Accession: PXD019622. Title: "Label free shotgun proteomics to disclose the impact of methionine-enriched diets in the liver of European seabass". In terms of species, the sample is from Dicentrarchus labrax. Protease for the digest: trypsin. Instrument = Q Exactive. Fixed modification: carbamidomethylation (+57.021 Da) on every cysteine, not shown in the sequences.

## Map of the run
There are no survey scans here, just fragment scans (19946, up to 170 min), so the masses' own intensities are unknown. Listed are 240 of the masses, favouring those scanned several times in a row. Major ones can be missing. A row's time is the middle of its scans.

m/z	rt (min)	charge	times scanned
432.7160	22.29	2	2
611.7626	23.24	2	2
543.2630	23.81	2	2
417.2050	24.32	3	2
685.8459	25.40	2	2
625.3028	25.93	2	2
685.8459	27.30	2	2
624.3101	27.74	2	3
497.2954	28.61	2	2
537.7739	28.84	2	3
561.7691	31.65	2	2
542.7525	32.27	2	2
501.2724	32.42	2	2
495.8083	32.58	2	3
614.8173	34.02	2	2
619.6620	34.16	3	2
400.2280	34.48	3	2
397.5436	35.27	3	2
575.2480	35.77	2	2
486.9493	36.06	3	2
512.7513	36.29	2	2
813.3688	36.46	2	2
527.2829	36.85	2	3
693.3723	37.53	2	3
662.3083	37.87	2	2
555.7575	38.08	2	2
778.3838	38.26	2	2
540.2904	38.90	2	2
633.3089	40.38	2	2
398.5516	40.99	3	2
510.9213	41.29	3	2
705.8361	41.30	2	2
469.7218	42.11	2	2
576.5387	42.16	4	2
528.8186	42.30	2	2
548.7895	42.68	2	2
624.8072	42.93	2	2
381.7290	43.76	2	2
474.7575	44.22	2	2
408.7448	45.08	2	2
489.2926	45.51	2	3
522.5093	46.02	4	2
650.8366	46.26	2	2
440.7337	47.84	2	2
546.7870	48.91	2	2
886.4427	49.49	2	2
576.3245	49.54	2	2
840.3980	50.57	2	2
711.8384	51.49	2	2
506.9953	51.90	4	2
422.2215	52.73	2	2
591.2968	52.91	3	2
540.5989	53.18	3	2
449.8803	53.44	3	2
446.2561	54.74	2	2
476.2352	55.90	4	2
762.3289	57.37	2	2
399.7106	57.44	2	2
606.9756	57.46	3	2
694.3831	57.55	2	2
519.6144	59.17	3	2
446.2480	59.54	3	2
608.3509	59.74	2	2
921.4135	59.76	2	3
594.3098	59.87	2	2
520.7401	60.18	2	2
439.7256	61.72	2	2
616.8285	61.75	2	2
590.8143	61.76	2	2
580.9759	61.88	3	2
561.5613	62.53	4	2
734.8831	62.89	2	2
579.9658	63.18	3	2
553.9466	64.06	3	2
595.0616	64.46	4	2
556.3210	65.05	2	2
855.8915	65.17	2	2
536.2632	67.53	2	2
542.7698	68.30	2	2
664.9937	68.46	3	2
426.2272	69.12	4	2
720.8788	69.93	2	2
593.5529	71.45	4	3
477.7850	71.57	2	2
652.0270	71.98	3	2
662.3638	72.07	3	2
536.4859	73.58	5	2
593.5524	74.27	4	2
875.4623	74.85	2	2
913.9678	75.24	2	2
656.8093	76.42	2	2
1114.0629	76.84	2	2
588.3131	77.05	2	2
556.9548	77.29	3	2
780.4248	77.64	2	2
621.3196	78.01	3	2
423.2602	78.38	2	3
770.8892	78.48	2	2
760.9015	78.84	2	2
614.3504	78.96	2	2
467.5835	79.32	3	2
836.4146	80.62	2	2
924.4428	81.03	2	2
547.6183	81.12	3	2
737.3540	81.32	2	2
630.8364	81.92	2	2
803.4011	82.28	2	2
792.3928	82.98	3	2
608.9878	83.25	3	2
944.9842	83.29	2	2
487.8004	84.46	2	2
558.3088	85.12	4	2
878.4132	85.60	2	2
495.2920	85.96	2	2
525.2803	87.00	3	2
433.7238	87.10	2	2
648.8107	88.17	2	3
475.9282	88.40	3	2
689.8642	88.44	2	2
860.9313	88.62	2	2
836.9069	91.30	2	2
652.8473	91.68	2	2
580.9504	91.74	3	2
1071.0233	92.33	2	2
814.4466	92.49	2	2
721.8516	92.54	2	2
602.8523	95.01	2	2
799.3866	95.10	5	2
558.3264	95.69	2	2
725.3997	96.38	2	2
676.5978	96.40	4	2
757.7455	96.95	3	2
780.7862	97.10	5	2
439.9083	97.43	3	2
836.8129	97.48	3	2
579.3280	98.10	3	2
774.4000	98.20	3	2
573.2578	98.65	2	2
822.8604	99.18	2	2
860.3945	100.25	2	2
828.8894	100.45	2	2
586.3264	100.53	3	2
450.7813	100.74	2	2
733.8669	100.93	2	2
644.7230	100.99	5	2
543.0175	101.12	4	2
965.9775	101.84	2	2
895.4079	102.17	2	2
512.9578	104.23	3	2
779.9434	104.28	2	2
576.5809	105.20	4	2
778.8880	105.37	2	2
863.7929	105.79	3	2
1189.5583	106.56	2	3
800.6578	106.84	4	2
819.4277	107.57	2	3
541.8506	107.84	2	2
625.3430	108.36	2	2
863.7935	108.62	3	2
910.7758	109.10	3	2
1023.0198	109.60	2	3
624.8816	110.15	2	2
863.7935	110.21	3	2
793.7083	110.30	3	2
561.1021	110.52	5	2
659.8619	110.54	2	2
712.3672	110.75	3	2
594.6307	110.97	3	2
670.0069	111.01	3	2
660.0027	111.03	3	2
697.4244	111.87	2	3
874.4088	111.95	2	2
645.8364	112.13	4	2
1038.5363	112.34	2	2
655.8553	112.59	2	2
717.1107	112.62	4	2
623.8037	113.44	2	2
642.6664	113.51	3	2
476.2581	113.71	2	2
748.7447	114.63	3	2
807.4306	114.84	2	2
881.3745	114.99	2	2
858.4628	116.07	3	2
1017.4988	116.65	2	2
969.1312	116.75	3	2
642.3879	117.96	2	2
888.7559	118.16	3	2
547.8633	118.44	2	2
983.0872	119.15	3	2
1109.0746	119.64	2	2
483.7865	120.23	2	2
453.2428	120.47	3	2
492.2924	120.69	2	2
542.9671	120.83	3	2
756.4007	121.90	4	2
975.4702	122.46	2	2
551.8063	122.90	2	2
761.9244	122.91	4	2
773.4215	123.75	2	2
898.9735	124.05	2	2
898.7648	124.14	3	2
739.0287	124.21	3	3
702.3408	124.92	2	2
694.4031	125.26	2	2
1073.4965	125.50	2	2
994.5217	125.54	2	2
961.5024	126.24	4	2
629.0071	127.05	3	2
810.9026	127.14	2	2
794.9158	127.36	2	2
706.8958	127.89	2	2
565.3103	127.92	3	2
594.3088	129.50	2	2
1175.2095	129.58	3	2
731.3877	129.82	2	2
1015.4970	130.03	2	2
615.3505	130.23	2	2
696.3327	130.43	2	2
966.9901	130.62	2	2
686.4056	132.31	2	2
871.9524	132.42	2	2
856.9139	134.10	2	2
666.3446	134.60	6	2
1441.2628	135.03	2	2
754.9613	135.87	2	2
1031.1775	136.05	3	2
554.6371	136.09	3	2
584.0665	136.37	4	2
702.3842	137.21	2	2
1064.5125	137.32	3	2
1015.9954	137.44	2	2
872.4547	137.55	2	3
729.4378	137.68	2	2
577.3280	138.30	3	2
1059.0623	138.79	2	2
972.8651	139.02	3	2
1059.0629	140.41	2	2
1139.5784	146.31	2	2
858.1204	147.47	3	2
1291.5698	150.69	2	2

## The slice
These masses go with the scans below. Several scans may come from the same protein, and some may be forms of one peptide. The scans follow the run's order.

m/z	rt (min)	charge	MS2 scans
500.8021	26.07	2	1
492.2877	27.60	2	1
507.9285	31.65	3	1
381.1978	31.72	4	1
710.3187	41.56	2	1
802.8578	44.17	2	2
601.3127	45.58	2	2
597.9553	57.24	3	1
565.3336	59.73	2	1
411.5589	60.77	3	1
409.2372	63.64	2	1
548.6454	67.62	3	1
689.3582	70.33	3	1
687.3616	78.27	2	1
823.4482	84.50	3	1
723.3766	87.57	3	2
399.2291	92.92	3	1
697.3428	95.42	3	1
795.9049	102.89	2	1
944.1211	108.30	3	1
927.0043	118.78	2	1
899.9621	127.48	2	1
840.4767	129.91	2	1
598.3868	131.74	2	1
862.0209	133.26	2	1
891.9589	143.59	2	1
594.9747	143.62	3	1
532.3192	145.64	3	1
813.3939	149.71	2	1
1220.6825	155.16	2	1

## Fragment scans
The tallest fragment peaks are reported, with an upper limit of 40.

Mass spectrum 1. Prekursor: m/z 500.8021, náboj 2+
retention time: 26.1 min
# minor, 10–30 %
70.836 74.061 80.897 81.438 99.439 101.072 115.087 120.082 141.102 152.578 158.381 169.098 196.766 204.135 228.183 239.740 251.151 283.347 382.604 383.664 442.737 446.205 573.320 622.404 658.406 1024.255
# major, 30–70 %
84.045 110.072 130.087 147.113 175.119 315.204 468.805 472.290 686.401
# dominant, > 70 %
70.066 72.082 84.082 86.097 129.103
Match: RVM(ox)GLLPAK
Confidence in the match: strong
Fragment assignments: 70.066 imm P, 72.082 imm V, 84.082 imm K-NH3, 86.097 imm L/I, 129.103 y1-H2O, 130.087 y1-NH3, 147.113 y1, 228.183 a2, 315.204 y3, 468.805 prec-CH4SO²⁺, 573.320 b5, 622.404 b6-CH4SO, 658.406 a6, 686.401 b6

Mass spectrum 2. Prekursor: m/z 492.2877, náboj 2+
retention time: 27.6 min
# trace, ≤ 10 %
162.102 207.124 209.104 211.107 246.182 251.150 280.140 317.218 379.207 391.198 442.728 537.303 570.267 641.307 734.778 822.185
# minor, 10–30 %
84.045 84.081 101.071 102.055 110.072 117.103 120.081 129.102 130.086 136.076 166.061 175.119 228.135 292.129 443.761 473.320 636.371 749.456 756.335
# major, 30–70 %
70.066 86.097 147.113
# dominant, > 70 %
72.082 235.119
Match: PHIVGYAVK
Confidence in the match: very strong
Fragment assignments: 70.066 imm P, 72.082 imm V, 84.081 imm K-NH3, 86.097 imm L/I, 110.072 imm H, 129.102 y1-H2O, 130.086 y1-NH3, 136.076 imm Y, 147.113 y1, 207.124 a2, 235.119 b2, 246.182 y2, 251.150 internal-HI, 292.129 internal-GYA, 317.218 y3, 391.198 internal-VGYA, 443.761 y8²⁺, 537.303 y5, 636.371 y6, 749.456 y7

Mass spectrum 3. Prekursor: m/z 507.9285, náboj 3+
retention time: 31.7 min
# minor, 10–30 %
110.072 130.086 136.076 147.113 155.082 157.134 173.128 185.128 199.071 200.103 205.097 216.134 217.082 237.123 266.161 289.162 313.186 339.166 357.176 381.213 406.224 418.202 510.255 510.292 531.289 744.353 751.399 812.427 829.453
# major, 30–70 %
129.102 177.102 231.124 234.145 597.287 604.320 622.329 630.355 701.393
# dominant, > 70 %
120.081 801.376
Match: KHPGTTVGFSEFSK
Confidence in the match: very strong
Fragment assignments: 110.072 imm H, 120.081 imm F, 129.102 y1-H2O, 130.086 y1-NH3, 147.113 y1, 155.082 internal-PG, 177.102 internal-GF-CO, 199.071 internal-SE-H2O, 205.097 internal-GF, 216.134 y2-H2O, 217.082 internal-SE, 234.145 y2, 266.161 b2, 357.176 internal-PGTT, 381.213 y3, 510.255 y4, 597.287 y5, 604.320 b6-H2O, 622.329 b6, 744.353 y6, 801.376 y7

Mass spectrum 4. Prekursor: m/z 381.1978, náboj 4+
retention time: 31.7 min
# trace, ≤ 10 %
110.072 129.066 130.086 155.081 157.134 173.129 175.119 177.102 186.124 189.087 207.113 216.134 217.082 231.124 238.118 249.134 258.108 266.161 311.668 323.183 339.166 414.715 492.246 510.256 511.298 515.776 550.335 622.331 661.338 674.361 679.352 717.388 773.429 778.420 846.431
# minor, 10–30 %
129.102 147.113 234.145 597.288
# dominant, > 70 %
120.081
The same neutral mass as scan 3, at another charge and at about the same time. The peaks in common include scan 3's b2, b6, y1, y2, y4 and y5.
Match: KHPGTTVGFSEFSK
Confidence in the match: very strong
Fragment assignments: 110.072 imm H, 120.081 imm F, 129.102 y1-H2O, 130.086 y1-NH3, 147.113 y1, 155.081 internal-PG, 189.087 internal-SE-CO, 216.134 y2-H2O, 217.082 internal-SE, 234.145 y2, 249.134 b2-NH3, 266.161 b2, 311.668 b6²⁺, 492.246 y4-H2O, 510.256 y4, 597.288 y5, 622.331 b6, 778.420 b8

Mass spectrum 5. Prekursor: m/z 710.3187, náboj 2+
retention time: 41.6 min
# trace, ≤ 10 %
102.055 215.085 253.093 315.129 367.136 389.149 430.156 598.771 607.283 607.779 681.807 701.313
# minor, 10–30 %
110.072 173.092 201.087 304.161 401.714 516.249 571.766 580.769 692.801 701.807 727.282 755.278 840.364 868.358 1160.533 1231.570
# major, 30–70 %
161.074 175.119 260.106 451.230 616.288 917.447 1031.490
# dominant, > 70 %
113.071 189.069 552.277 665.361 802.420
Match: GMAENDHLTFER
Confidence in the match: very strong
Fragment assignments: 102.055 imm E, 110.072 imm H, 161.074 a2, 173.092 internal-AE-CO, 175.119 y1, 189.069 b2, 201.087 internal-AE, 253.093 internal-DH, 260.106 b3, 304.161 y2, 315.129 internal-AEN, 367.136 internal-NDH, 389.149 b4, 401.714 y6²⁺, 430.156 internal-AEND, 451.230 y3, 516.249 y8²⁺, 552.277 y4, 571.766 y9-H2O²⁺, 580.769 y9²⁺, 607.283 y10-H2O²⁺, 607.779 y10-NH3²⁺, 616.288 y10²⁺, 665.361 y5, 681.807 y11²⁺, 701.313 prec-H2O²⁺, 701.807 prec-NH3²⁺, 727.282 a7, 755.278 b7, 802.420 y6, 840.364 a8, 868.358 b8, 917.447 y7, 1031.490 y8, 1160.533 y9, 1231.570 y10

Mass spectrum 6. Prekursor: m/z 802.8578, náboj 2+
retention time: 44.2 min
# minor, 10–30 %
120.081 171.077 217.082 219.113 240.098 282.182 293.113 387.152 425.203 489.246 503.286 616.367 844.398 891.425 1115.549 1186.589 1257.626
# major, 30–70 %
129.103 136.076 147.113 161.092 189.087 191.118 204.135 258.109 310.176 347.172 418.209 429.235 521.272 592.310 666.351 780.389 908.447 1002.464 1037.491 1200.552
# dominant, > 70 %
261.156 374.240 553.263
Match: TSSEYEQNLGADYK
Confidence in the match: very strong
Fragment assignments: 129.103 y1-H2O, 136.076 imm Y, 147.113 y1, 161.092 a2, 171.077 b2-H2O, 189.087 b2, 217.082 internal-SE, 258.109 b3-H2O, 293.113 internal-EY, 310.176 y2, 387.152 b4-H2O, 425.203 y3, 553.263 y5, 666.351 y6, 780.389 y7, 891.425 y8-NH3, 908.447 y8, 1037.491 y9, 1200.552 y10

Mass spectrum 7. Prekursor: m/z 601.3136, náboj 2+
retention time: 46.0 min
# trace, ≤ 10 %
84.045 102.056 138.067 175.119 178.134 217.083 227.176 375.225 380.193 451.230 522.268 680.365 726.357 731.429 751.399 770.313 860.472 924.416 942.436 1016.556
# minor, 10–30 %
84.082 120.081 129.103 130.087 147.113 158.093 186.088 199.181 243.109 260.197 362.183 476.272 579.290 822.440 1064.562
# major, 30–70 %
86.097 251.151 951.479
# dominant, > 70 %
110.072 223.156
Match: HLEAAGFSELK
Confidence in the match: very strong
Fragment assignments: 84.045 imm E-H2O, 84.082 imm K-NH3, 86.097 imm L/I, 102.056 imm E, 110.072 imm H, 120.081 imm F, 129.103 y1-H2O, 130.087 y1-NH3, 147.113 y1, 217.083 internal-SE, 223.156 a2, 251.151 b2, 260.197 y2, 362.183 b3-H2O, 380.193 b3, 451.230 b4, 476.272 y4, 522.268 b5, 579.290 b6, 680.365 y6, 726.357 b7, 751.399 y7, 822.440 y8, 924.416 b9-H2O, 942.436 b9, 951.479 y9, 1064.562 y10

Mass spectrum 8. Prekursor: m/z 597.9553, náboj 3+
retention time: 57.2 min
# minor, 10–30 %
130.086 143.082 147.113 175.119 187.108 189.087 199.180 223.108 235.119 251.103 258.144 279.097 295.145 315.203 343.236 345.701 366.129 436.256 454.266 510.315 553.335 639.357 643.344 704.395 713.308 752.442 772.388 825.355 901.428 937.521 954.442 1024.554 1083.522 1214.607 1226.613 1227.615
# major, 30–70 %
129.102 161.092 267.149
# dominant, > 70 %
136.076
Match: TSYDVSDSGQLEHVVR
Confidence in the match: very strong
Fragment assignments: 136.076 imm Y, 161.092 a2, 175.119 y1, 189.087 b2, 366.129 internal-SYD, 510.315 y4, 639.357 y5, 752.442 y6, 937.521 y8, 1024.554 y9, 1226.613 y11, 1227.615 y11 isotope

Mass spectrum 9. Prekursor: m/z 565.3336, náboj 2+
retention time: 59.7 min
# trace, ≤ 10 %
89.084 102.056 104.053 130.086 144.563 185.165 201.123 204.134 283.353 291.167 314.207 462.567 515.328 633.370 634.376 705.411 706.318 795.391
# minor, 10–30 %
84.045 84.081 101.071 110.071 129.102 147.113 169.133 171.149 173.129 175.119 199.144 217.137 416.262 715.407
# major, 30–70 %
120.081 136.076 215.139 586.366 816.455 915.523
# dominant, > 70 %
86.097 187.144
Match: TLVTEAVIQR
Confidence in the match: very strong
Fragment assignments: 84.045 imm E-H2O, 86.097 imm L/I, 101.071 imm Q, 102.056 imm E, 173.129 internal-VT-CO, 175.119 y1, 187.144 a2, 201.123 internal-VT, 215.139 b2, 314.207 b3, 416.262 y3, 515.328 y4, 586.366 y5, 715.407 y6, 816.455 y7, 915.523 y8

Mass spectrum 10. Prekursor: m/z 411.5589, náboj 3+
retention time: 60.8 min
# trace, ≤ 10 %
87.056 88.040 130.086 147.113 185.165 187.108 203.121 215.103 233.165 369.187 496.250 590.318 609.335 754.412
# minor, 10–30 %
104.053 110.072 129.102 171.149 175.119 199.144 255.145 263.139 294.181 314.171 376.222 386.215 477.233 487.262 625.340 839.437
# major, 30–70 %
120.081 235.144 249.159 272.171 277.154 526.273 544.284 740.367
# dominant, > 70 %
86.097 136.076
Match: IYVVDVGTNPR
Confidence in the match: very strong
Fragment assignments: 86.097 imm L/I, 87.056 imm N, 88.040 imm D, 136.076 imm Y, 171.149 internal-VV-CO, 175.119 y1, 187.108 internal-VD-CO, 199.144 internal-VV, 215.103 internal-VD, 235.144 internal-YV-CO, 249.159 a2, 255.145 y2-NH3, 263.139 internal-YV, 272.171 y2, 277.154 b2, 314.171 internal-VVD, 369.187 y3-NH3, 376.222 b3, 386.215 y3, 477.233 internal-YVVD, 487.262 y4, 526.273 y5-H2O, 544.284 y5, 590.318 b5, 625.340 y6-H2O, 740.367 y7-H2O, 839.437 y8-H2O

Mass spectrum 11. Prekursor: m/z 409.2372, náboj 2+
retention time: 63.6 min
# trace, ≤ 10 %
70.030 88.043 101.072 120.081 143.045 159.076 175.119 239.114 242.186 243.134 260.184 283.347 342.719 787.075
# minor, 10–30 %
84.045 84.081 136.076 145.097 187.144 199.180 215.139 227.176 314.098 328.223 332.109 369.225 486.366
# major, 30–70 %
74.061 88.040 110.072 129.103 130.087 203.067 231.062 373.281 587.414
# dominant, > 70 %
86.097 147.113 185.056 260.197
Match: DDTLLLK
Confidence in the match: very strong
Fragment assignments: 74.061 imm T, 84.081 imm K-NH3, 86.097 imm L/I, 88.040 a1, 129.103 y1-H2O, 130.087 y1-NH3, 147.113 y1, 187.144 internal-TL-CO, 199.180 internal-LL-CO, 203.067 a2, 215.139 internal-TL, 227.176 internal-LL, 231.062 b2, 242.186 y2-H2O, 260.197 y2, 314.098 b3-H2O, 328.223 internal-TLL, 332.109 b3, 342.719 y6-H2O²⁺, 373.281 y3, 486.366 y4, 587.414 y5

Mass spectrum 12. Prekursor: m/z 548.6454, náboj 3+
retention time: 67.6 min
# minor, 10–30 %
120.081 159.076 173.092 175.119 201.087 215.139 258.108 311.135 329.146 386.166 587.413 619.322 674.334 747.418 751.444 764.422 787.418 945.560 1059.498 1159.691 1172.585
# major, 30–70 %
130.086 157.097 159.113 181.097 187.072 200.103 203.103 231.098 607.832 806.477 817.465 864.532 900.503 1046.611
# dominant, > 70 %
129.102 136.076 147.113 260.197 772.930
Against scan 11, this peptide measures about 826.45 Da heavier. Recurring here: that scan's y1, y2 and y5.
Match: VGEAQITKDDTLLLK
Confidence in the match: very strong
Fragment assignments: 129.102 a2, 130.086 y1-NH3, 147.113 y1, 157.097 b2, 159.076 internal-GE-CO, 173.092 internal-EA-CO, 187.072 internal-GE, 200.103 internal-AQ, 201.087 internal-EA, 215.139 internal-IT, 258.108 internal-GEA, 260.197 y2, 311.135 internal-EAQ-H2O, 329.146 internal-EAQ, 386.166 internal-GEAQ, 587.413 y5, 764.422 y14-NH3²⁺, 772.930 y14²⁺, 817.465 y7, 945.560 y8, 1046.611 y9, 1159.691 y10

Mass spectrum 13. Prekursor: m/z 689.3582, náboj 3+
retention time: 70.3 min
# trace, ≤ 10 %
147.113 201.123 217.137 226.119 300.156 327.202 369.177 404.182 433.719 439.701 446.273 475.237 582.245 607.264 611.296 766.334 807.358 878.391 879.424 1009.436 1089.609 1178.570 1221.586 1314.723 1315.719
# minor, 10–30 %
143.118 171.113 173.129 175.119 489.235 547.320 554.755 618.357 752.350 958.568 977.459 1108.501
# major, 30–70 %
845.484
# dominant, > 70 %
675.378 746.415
Match: VAMANHQPQMLVAGATSIAR
Confidence in the match: very strong
Fragment assignments: 143.118 a2, 171.113 b2, 173.129 internal-SI-CO, 175.119 y1, 201.123 internal-SI, 226.119 internal-QP, 446.273 y4, 489.235 b9²⁺, 547.320 y5, 554.755 b10²⁺, 607.264 b6-NH3, 611.296 b11²⁺, 618.357 y6, 675.378 y7, 746.415 y8, 752.350 b7, 845.484 y9, 958.568 y10, 977.459 b9, 1089.609 y11, 1108.501 b10, 1221.586 b11, 1314.723 y13, 1315.719 y13 isotope

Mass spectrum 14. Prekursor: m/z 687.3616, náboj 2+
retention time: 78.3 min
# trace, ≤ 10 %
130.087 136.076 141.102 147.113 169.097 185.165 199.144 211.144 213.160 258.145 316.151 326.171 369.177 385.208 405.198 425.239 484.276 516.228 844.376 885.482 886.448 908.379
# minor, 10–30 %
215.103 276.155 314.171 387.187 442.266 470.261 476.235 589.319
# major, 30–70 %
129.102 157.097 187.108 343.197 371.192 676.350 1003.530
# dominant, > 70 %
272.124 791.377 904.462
Match: GVDVVLN(deam)SLAEEK
Confidence in the match: very strong
Fragment assignments: 129.102 a2, 130.087 y1-NH3, 147.113 y1, 157.097 b2, 185.165 internal-VL-CO, 187.108 internal-VD-CO, 199.144 internal-VV, 213.160 internal-VL, 215.103 internal-VD, 258.145 y2-H2O, 272.124 b3, 276.155 y2, 314.171 internal-VDV, 316.151 internal-LN(deam)S, 343.197 a4, 371.192 b4, 387.187 y3-H2O, 405.198 y3, 442.266 a5, 470.261 b5, 476.235 y4, 589.319 y5, 676.350 y6, 791.377 y7, 886.448 y8-H2O, 904.462 y8, 1003.530 y9

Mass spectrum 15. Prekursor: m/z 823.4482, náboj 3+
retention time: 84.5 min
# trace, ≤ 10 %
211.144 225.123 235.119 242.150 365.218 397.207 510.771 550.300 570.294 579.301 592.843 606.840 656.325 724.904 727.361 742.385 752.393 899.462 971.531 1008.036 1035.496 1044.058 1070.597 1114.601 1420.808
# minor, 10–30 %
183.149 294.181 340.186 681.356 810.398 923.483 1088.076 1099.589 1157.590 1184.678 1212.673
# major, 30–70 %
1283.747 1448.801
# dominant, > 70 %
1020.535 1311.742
Match: IQSQERPLFLVHPIEGSTAAFK
Confidence in the match: very strong
Fragment assignments: 183.149 internal-PL-CO, 211.144 internal-PL, 225.123 b2-NH3, 235.119 internal-HP, 242.150 b2, 294.181 y2, 340.186 internal-PIE, 365.218 y3, 397.207 internal-PIEG, 510.771 y10²⁺, 550.300 b9²⁺, 570.294 y11-H2O²⁺, 579.301 y11²⁺, 606.840 b10²⁺, 681.356 y7, 724.904 b12²⁺, 742.385 b6, 810.398 y8, 923.483 y9, 1008.036 b18-H2O²⁺, 1020.535 y10, 1044.058 b19-NH3²⁺, 1088.076 b20²⁺, 1099.589 b9, 1157.590 y11, 1184.678 a10, 1212.673 b10, 1283.747 a11, 1311.742 b11, 1420.808 a12, 1448.801 b12

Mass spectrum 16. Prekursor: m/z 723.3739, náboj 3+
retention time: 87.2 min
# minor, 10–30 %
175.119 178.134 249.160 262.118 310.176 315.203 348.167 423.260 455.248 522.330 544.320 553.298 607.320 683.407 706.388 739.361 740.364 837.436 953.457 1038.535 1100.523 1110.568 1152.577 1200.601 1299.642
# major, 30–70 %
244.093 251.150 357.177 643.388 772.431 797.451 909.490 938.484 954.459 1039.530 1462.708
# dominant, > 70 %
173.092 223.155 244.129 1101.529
Match: HIDGALVYFNEHEVGQALR
Confidence in the match: strong
Fragment assignments: 175.119 y1, 223.155 a2, 244.093 internal-DGA, 251.150 b2, 348.167 b3-H2O, 357.177 internal-IDGA, 455.248 y8²⁺, 544.320 y5, 607.320 b6, 643.388 y6, 706.388 b7, 772.431 y7, 909.490 y8, 1038.535 y9, 1152.577 y10, 1299.642 y11, 1462.708 y12

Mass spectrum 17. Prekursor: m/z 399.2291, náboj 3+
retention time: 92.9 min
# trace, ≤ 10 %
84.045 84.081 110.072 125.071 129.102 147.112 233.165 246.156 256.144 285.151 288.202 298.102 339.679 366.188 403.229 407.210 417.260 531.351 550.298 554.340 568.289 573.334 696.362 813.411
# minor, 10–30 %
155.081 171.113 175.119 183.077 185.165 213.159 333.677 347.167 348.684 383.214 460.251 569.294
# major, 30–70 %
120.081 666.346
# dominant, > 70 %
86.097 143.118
Match: GIVLFPWHAR
Confidence in the match: very strong
Fragment assignments: 86.097 imm L/I, 110.072 imm H, 120.081 imm F, 143.118 a2, 171.113 b2, 175.119 y1, 185.165 internal-IV-CO, 213.159 internal-IV, 246.156 y2, 285.151 y4²⁺, 333.677 y5²⁺, 366.188 y3-NH3, 383.214 y3, 407.210 y6²⁺, 569.294 y4, 666.346 y5, 813.411 y6

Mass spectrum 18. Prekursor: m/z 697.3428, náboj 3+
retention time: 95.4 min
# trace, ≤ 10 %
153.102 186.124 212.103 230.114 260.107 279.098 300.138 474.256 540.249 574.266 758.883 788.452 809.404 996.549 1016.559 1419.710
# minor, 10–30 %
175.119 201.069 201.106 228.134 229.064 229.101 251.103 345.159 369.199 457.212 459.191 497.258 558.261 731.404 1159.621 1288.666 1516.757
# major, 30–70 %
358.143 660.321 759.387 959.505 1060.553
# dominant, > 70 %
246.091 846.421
Match: MNVQTPMEVTISVYQGHR
Confidence in the match: very strong
Fragment assignments: 175.119 y1, 201.106 internal-PM-CO, 212.103 internal-QT-H2O, 228.134 internal-VQ, 229.064 b2-NH3, 229.101 internal-PM, 230.114 internal-QT, 246.091 b2, 345.159 b3, 358.143 internal-PME, 369.199 y3, 457.212 internal-PMEV, 459.191 internal-TPME, 497.258 y4, 558.261 internal-PMEVT, 574.266 b5, 660.321 y5, 758.883 y13²⁺, 759.387 y6, 809.404 y14²⁺, 846.421 y7, 959.505 y8, 1060.553 y9, 1159.621 y10, 1288.666 y11, 1419.710 y12, 1516.757 y13

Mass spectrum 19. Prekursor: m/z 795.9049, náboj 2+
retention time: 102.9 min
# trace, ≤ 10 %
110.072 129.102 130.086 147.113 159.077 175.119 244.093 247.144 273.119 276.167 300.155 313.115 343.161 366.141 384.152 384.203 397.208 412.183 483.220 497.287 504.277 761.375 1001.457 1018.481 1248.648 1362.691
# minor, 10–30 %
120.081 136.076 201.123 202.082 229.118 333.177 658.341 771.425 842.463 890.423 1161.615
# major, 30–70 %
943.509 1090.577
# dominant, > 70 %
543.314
Match: VENSAFTALDPLGEK
Confidence in the match: very strong
Fragment assignments: 120.081 imm F, 129.102 y1-H2O, 130.086 y1-NH3, 147.113 y1, 159.077 internal-SA, 201.123 a2, 202.082 internal-NS, 229.118 b2, 244.093 internal-EN, 273.119 internal-NSA, 300.155 internal-ALD, 333.177 y3, 343.161 b3, 397.208 internal-ALDP, 412.183 b4-H2O, 483.220 b5-H2O, 543.314 y5, 658.341 y6, 771.425 y7, 842.463 y8, 943.509 y9, 1090.577 y10, 1161.615 y11, 1248.648 y12, 1362.691 y13

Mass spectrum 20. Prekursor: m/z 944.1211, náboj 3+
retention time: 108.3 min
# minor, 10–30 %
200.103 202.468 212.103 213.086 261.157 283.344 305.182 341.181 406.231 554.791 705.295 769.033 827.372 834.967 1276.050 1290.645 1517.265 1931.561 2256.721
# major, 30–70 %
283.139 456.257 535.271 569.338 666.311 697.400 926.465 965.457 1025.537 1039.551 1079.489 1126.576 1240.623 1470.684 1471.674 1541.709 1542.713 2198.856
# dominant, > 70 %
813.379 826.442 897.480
Match: RAVELQEAQTYADDNSLLFMETSAK
Confidence in the match: very strong
Fragment assignments: 200.103 internal-AQ, 305.182 y3, 406.231 y4, 456.257 b4, 535.271 y5, 554.791 b10-H2O²⁺, 569.338 b5, 666.311 y6, 697.400 b6, 813.379 y7, 826.442 b7, 897.480 b8, 926.465 y8, 1025.537 b9, 1039.551 y9, 1126.576 b10, 1240.623 y11, 1470.684 y13, 1541.709 y14, 1542.713 y14 isotope

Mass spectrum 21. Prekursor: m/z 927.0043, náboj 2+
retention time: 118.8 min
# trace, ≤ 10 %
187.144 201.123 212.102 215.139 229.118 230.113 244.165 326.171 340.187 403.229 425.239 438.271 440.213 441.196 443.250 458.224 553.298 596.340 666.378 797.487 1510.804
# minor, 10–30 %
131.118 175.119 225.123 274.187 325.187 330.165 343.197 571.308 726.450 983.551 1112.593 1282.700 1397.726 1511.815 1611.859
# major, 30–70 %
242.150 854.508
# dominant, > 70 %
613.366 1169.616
Match: LQTLDLGEEGAIPLEVR
Confidence in the match: very strong
Fragment assignments: 175.119 y1, 187.144 internal-TL-CO, 201.123 internal-LD-CO, 212.102 internal-QT-H2O, 215.139 internal-TL, 225.123 b2-NH3, 229.118 internal-LD, 230.113 internal-QT, 242.150 b2, 274.187 y2, 325.187 b3-H2O, 326.171 b3-NH3, 330.165 internal-TLD, 340.187 internal-PLE, 343.197 b3, 403.229 y3, 438.271 b4-H2O, 443.250 internal-TLDL, 458.224 internal-QTLD, 553.298 b5-H2O, 571.308 b5, 596.340 y5-NH3, 613.366 y5, 666.378 b6-H2O, 726.450 y6, 797.487 y7, 854.508 y8, 983.551 y9, 1112.593 y10, 1169.616 y11, 1282.700 y12, 1397.726 y13, 1510.804 y14, 1511.815 y14 isotope, 1611.859 y15

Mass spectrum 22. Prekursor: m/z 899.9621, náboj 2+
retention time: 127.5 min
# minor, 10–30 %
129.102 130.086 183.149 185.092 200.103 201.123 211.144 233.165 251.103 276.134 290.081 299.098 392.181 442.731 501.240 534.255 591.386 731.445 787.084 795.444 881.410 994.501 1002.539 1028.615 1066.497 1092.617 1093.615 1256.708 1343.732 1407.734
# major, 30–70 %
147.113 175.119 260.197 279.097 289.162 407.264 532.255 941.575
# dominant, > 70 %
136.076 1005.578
Match: YDLSNNSPLGM(ox)ALFLK
Confidence in the match: strong
Fragment assignments: 129.102 y1-H2O, 130.086 y1-NH3, 136.076 imm Y, 147.113 y1, 183.149 internal-PL-CO, 185.092 internal-SP, 201.123 internal-LS, 211.144 internal-PL, 251.103 a2, 260.197 y2, 279.097 b2, 392.181 b3, 407.264 y3, 591.386 y5, 731.445 y7-CH4SO, 795.444 y7, 941.575 y9-CH4SO, 1005.578 y9, 1028.615 y10-CH4SO, 1092.617 y10, 1093.615 y10 isotope, 1256.708 y12-CH4SO, 1343.732 y13-CH4SO, 1407.734 y13

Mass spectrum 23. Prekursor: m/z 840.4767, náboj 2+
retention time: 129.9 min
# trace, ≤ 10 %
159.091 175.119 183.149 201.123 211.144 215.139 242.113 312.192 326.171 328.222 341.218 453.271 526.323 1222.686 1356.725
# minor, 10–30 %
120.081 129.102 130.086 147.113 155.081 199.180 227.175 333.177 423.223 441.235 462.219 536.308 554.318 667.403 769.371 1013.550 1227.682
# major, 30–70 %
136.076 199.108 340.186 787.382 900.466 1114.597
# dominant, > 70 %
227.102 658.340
Match: LLPEITLLEPVEGEK
Confidence in the match: very strong
Fragment assignments: 129.102 y1-H2O, 130.086 y1-NH3, 147.113 y1, 183.149 internal-LP-CO, 199.108 internal-PE-CO, 199.180 a2, 211.144 internal-LP, 215.139 internal-IT, 227.102 internal-PE, 227.175 b2, 326.171 internal-EPV, 328.222 internal-ITL, 333.177 y3, 340.186 internal-LPE, 441.235 internal-PEIT, 453.271 b4, 462.219 y4, 554.318 internal-PEITL, 658.340 y6, 667.403 b6, 769.371 y7-H2O, 787.382 y7, 900.466 y8, 1013.550 y9, 1114.597 y10, 1227.682 y11, 1356.725 y12

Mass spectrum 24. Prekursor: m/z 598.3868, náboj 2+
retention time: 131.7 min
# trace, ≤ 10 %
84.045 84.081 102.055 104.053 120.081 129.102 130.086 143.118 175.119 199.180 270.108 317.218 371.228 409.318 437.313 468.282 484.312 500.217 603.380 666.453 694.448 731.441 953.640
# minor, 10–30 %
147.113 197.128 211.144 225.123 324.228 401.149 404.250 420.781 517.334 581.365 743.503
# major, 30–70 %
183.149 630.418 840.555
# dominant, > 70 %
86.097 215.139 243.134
Match: ELLPILISGIK
Confidence in the match: very strong
Fragment assignments: 84.045 imm E-H2O, 84.081 imm K-NH3, 86.097 imm L/I, 102.055 a1, 129.102 y1-H2O, 130.086 y1-NH3, 147.113 y1, 183.149 internal-LP-CO, 211.144 internal-LP, 215.139 a2, 225.123 b2-H2O, 243.134 b2, 317.218 y3, 324.228 internal-LLP, 371.228 internal-LISG, 404.250 y4, 420.781 y8²⁺, 437.313 internal-LLPI, 517.334 y5, 581.365 internal-PILISG, 630.418 y6, 743.503 y7, 840.555 y8, 953.640 y9

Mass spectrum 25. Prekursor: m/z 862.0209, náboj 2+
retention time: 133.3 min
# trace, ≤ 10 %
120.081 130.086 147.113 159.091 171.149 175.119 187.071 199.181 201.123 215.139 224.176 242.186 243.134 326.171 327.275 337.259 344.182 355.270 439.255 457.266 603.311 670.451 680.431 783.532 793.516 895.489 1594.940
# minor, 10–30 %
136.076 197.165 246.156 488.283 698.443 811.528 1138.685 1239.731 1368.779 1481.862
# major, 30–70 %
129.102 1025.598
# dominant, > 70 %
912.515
Match: KLLETLLPLVDLEAR
Confidence in the match: very strong
Fragment assignments: 175.119 y1, 215.139 internal-TL, 224.176 b2-H2O, 242.186 b2, 243.134 internal-LE, 246.156 y2, 326.171 internal-LET-H2O, 327.275 a3, 337.259 b3-H2O, 344.182 internal-LET, 355.270 b3, 457.266 internal-LLET, 488.283 y4, 603.311 y5, 670.451 a6, 680.431 b6-H2O, 698.443 b6, 783.532 a7, 793.516 b7-H2O, 811.528 b7, 895.489 y8-NH3, 912.515 y8, 1025.598 y9, 1138.685 y10, 1239.731 y11, 1368.779 y12, 1481.862 y13, 1594.940 y14

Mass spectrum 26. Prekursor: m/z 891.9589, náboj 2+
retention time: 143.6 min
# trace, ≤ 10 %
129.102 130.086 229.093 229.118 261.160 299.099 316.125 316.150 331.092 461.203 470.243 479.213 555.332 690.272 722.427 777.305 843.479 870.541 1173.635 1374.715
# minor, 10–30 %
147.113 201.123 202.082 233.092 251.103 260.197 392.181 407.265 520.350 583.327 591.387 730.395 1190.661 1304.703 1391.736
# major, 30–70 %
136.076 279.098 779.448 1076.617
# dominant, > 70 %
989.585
Against scan 22, this peptide measures about 16.01 Da lighter. Shared peaks include scan 22's b2, b3, y1, y2, y3 and y5. Moved by the same mass: that scan's y7 to 779.448, y9 to 989.585, y10 to 1076.617, y13 to 1391.736.
Match: YDLSNNSPLGMALFLK
Confidence in the match: very strong
Fragment assignments: 129.102 y1-H2O, 130.086 y1-NH3, 136.076 imm Y, 147.113 y1, 201.123 internal-LS, 202.082 internal-SN, 229.093 internal-NN, 229.118 internal-DL, 251.103 a2, 260.197 y2, 261.160 internal-LF, 279.098 b2, 316.125 internal-SNN, 316.150 internal-DLS, 392.181 b3, 407.265 y3, 461.203 b4-H2O, 470.243 internal-PLGMA, 479.213 b4, 520.350 y4, 583.327 internal-PLGMAL, 591.387 y5, 690.272 b6-NH3, 722.427 y6, 777.305 b7-NH3, 779.448 y7, 989.585 y9, 1076.617 y10, 1173.635 y11-NH3, 1190.661 y11, 1304.703 y12, 1374.715 y13-NH3, 1391.736 y13

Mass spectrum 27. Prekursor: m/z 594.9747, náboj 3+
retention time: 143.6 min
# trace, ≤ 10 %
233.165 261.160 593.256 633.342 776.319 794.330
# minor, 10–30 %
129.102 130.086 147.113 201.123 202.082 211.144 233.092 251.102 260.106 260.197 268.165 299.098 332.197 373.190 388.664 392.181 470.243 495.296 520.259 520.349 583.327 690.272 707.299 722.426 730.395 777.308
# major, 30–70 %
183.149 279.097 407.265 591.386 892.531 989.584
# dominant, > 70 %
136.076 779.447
The same neutral mass as scan 26, in a different charge state and at about the same time. Shared peaks include scan 26's y1, y2, y3, y4, y5, y6, y7 and y9.
Match: YDLSNNSPLGMALFLK
Confidence in the match: very strong
Fragment assignments: 129.102 y1-H2O, 130.086 y1-NH3, 136.076 imm Y, 147.113 y1, 183.149 internal-PL-CO, 201.123 internal-LS, 202.082 internal-SN, 211.144 internal-PL, 233.165 internal-LF-CO, 251.102 a2, 260.106 internal-GMA, 260.197 y2, 261.160 internal-LF, 268.165 internal-PLG, 279.097 b2, 332.197 internal-ALF, 373.190 internal-LGMA, 392.181 b3, 407.265 y3, 470.243 internal-PLGMA, 495.296 y9²⁺, 520.349 y4, 583.327 internal-PLGMAL, 591.386 y5, 593.256 b5, 690.272 b6-NH3, 707.299 b6, 722.426 y6, 776.319 b7-H2O, 777.308 b7-NH3, 779.447 y7, 794.330 b7, 892.531 y8, 989.584 y9

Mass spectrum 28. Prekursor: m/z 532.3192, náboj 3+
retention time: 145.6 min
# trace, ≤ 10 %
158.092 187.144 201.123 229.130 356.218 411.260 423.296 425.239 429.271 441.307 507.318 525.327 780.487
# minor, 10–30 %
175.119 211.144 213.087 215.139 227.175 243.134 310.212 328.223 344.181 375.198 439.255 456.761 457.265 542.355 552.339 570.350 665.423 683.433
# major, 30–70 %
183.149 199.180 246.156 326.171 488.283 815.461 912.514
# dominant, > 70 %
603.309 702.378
Compared with scan 25, the neutral mass is about 128.09 Da lighter. Shared peaks include that scan's y1, y2, y4, y5 and y8. Shifted by that mass: scan 25's b3 to 227.175 (b2 here), b6 to 570.350 (b5 here), b7 to 683.433 (b6 here).
Match: LLETLLPLVDLEAR
Confidence in the match: very strong
Fragment assignments: 158.092 y1-NH3, 175.119 y1, 183.149 internal-LP-CO, 187.144 internal-TL-CO, 199.180 a2, 211.144 internal-LP, 215.139 internal-TL, 227.175 b2, 229.130 y2-NH3, 243.134 internal-LE, 246.156 y2, 310.212 internal-PLV, 326.171 internal-LET-H2O, 328.223 a3, 344.181 internal-LET, 356.218 b3, 375.198 y3, 423.296 internal-LPLV, 425.239 internal-PLVD, 429.271 a4, 439.255 b4-H2O, 456.761 y8²⁺, 457.265 b4, 488.283 y4, 542.355 a5, 552.339 b5-H2O, 570.350 b5, 603.309 y5, 665.423 b6-H2O, 683.433 b6, 702.378 y6, 780.487 b7, 815.461 y7, 912.514 y8

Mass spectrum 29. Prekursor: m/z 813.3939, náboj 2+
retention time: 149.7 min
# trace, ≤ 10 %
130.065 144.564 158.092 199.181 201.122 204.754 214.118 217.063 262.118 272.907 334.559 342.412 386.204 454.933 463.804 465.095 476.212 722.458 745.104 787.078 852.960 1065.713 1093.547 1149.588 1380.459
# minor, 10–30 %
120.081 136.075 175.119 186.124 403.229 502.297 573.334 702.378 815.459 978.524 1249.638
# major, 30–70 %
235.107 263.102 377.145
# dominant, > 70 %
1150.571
Match: no confident match

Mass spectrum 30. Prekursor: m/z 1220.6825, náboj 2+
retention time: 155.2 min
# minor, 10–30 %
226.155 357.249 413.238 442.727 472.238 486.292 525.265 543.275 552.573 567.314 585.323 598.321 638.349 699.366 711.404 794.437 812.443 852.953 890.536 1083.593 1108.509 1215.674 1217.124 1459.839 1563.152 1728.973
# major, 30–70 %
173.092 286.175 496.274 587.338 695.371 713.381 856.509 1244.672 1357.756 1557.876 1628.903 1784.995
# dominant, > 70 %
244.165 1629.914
Match: TALLDAAGVASLLSTAEAVVTEIPK
Confidence in the match: very strong
Fragment assignments: 173.092 b2, 226.155 y2-H2O, 244.165 y2, 286.175 b3, 357.249 y3, 413.238 internal-ALLD, 486.292 y4, 496.274 b5-H2O, 567.314 b6-H2O, 585.323 b6, 587.338 y5, 638.349 b7-H2O, 695.371 b8-H2O, 713.381 b8, 794.437 b9-H2O, 812.443 b9, 856.509 y8, 1083.593 b12, 1244.672 y12, 1357.756 y13, 1557.876 y15, 1628.903 y16, 1629.914 y16 isotope, 1784.995 y18

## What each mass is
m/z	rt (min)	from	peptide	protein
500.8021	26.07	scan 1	RVM(ox)GLLPAK	Fatty acid synthase (A0A8P4GFA7)
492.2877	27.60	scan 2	PHIVGYAVK	Methyltransferase type 11 domain-containing protein (A0A8P4K567)
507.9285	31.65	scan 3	KHPGTTVGFSEFSK	High mobility group protein B2 (A0A8P4G850)
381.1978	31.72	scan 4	KHPGTTVGFSEFSK	High mobility group protein B2 (A0A8P4G850)
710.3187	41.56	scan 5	GMAENDHLTFER	Methyltransferase type 11 domain-containing protein (A0A8P4K567)
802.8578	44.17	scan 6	TSSEYEQNLGADYK	Fatty acid synthase (A0A8P4GFA7)
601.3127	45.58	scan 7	HLEAAGFSELK	Methyltransferase type 11 domain-containing protein (A0A8P4K567)
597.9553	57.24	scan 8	TSYDVSDSGQLEHVVR	ATP-dependent 6-phosphofructokinase (A0A8C4GVZ2)
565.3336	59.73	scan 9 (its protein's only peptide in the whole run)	TLVTEAVIQR	wars2 (rests on one peptide)
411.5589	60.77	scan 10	IYVVDVGTNPR	selenbp1
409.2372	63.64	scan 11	DDTLLLK	hspd1
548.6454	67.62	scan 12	VGEAQITKDDTLLLK	hspd1
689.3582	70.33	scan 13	VAMANHQPQMLVAGATSIAR	Vinculin (A0A8P4KPX5)
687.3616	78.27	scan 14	GVDVVLN(deam)SLAEEK	Fatty acid synthase (A0A8P4GFA7)
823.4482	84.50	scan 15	IQSQERPLFLVHPIEGSTAAFK	Fatty acid synthase (A0A8P4GFA7)
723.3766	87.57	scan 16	HIDGALVYFNEHEVGQALR	NADP-dependent oxidoreductase domain-containing protein (A0A8C4FD51)
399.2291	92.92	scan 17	GIVLFPWHAR	poldip2
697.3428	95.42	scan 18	MNVQTPMEVTISVYQGHR	Acyl-coenzyme A thioesterase 4 (A0A8C4ESF6)
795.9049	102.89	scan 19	VENSAFTALDPLGEK	dab2
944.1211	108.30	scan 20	RAVELQEAQTYADDNSLLFMETSAK	a variant or close relative of small monomeric GTPase (A0A8P4GB78)
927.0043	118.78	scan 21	LQTLDLGEEGAIPLEVR	selenbp1
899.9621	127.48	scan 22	YDLSNNSPLGM(ox)ALFLK	Fatty acid synthase (A0A8P4GFA7)
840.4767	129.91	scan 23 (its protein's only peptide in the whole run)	LLPEITLLEPVEGEK	DNA-directed RNA polymerases I and III subunit RPAC1 (A0A8C4IJV4) (rests on one peptide)
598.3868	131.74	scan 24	ELLPILISGIK	Vinculin (A0A8P4KPX5)
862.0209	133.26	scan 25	KLLETLLPLVDLEAR	Fatty acid synthase (A0A8P4GFA7)
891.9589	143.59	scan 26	YDLSNNSPLGMALFLK	Fatty acid synthase (A0A8P4GFA7)
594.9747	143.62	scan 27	YDLSNNSPLGMALFLK	Fatty acid synthase (A0A8P4GFA7)
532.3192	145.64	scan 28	LLETLLPLVDLEAR	Fatty acid synthase (A0A8P4GFA7)
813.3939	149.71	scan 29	unknown	-
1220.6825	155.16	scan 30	TALLDAAGVASLLSTAEAVVTEIPK	hspd1

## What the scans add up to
- Scans 1, 6, 14, 15, 22, 25, 26, 27 and 28: 7 peptides of Fatty acid synthase (A0A8P4GFA7). These scans cover residues 1622-1630, 1750-1762, 1782-1797, 2246-2267, 2388-2402 and 2456-2469 of its 2517 residues.
- Scans 2, 5 and 7: 3 peptides of Methyltransferase type 11 domain-containing protein (A0A8P4K567). These scans cover residues 143-154, 244-254 and 268-276 of its 276 residues.
- Scans 10 and 21: 2 peptides of Methanethiol oxidase (selenbp1, A0A8C4DN00). These scans cover residues 119-129 and 254-270 of its 488 residues.
- Scans 11, 12 and 30: 3 peptides of 60 kDa heat shock protein, mitochondrial (hspd1, A0A8P4KN40). These scans cover residues 345-359 and 527-551 of its 579 residues.
- Scans 13 and 24: 2 peptides of Vinculin (LOC127373107, A0A8P4KPX5). These scans cover residues 200-210 and 739-758 of its 1066 residues.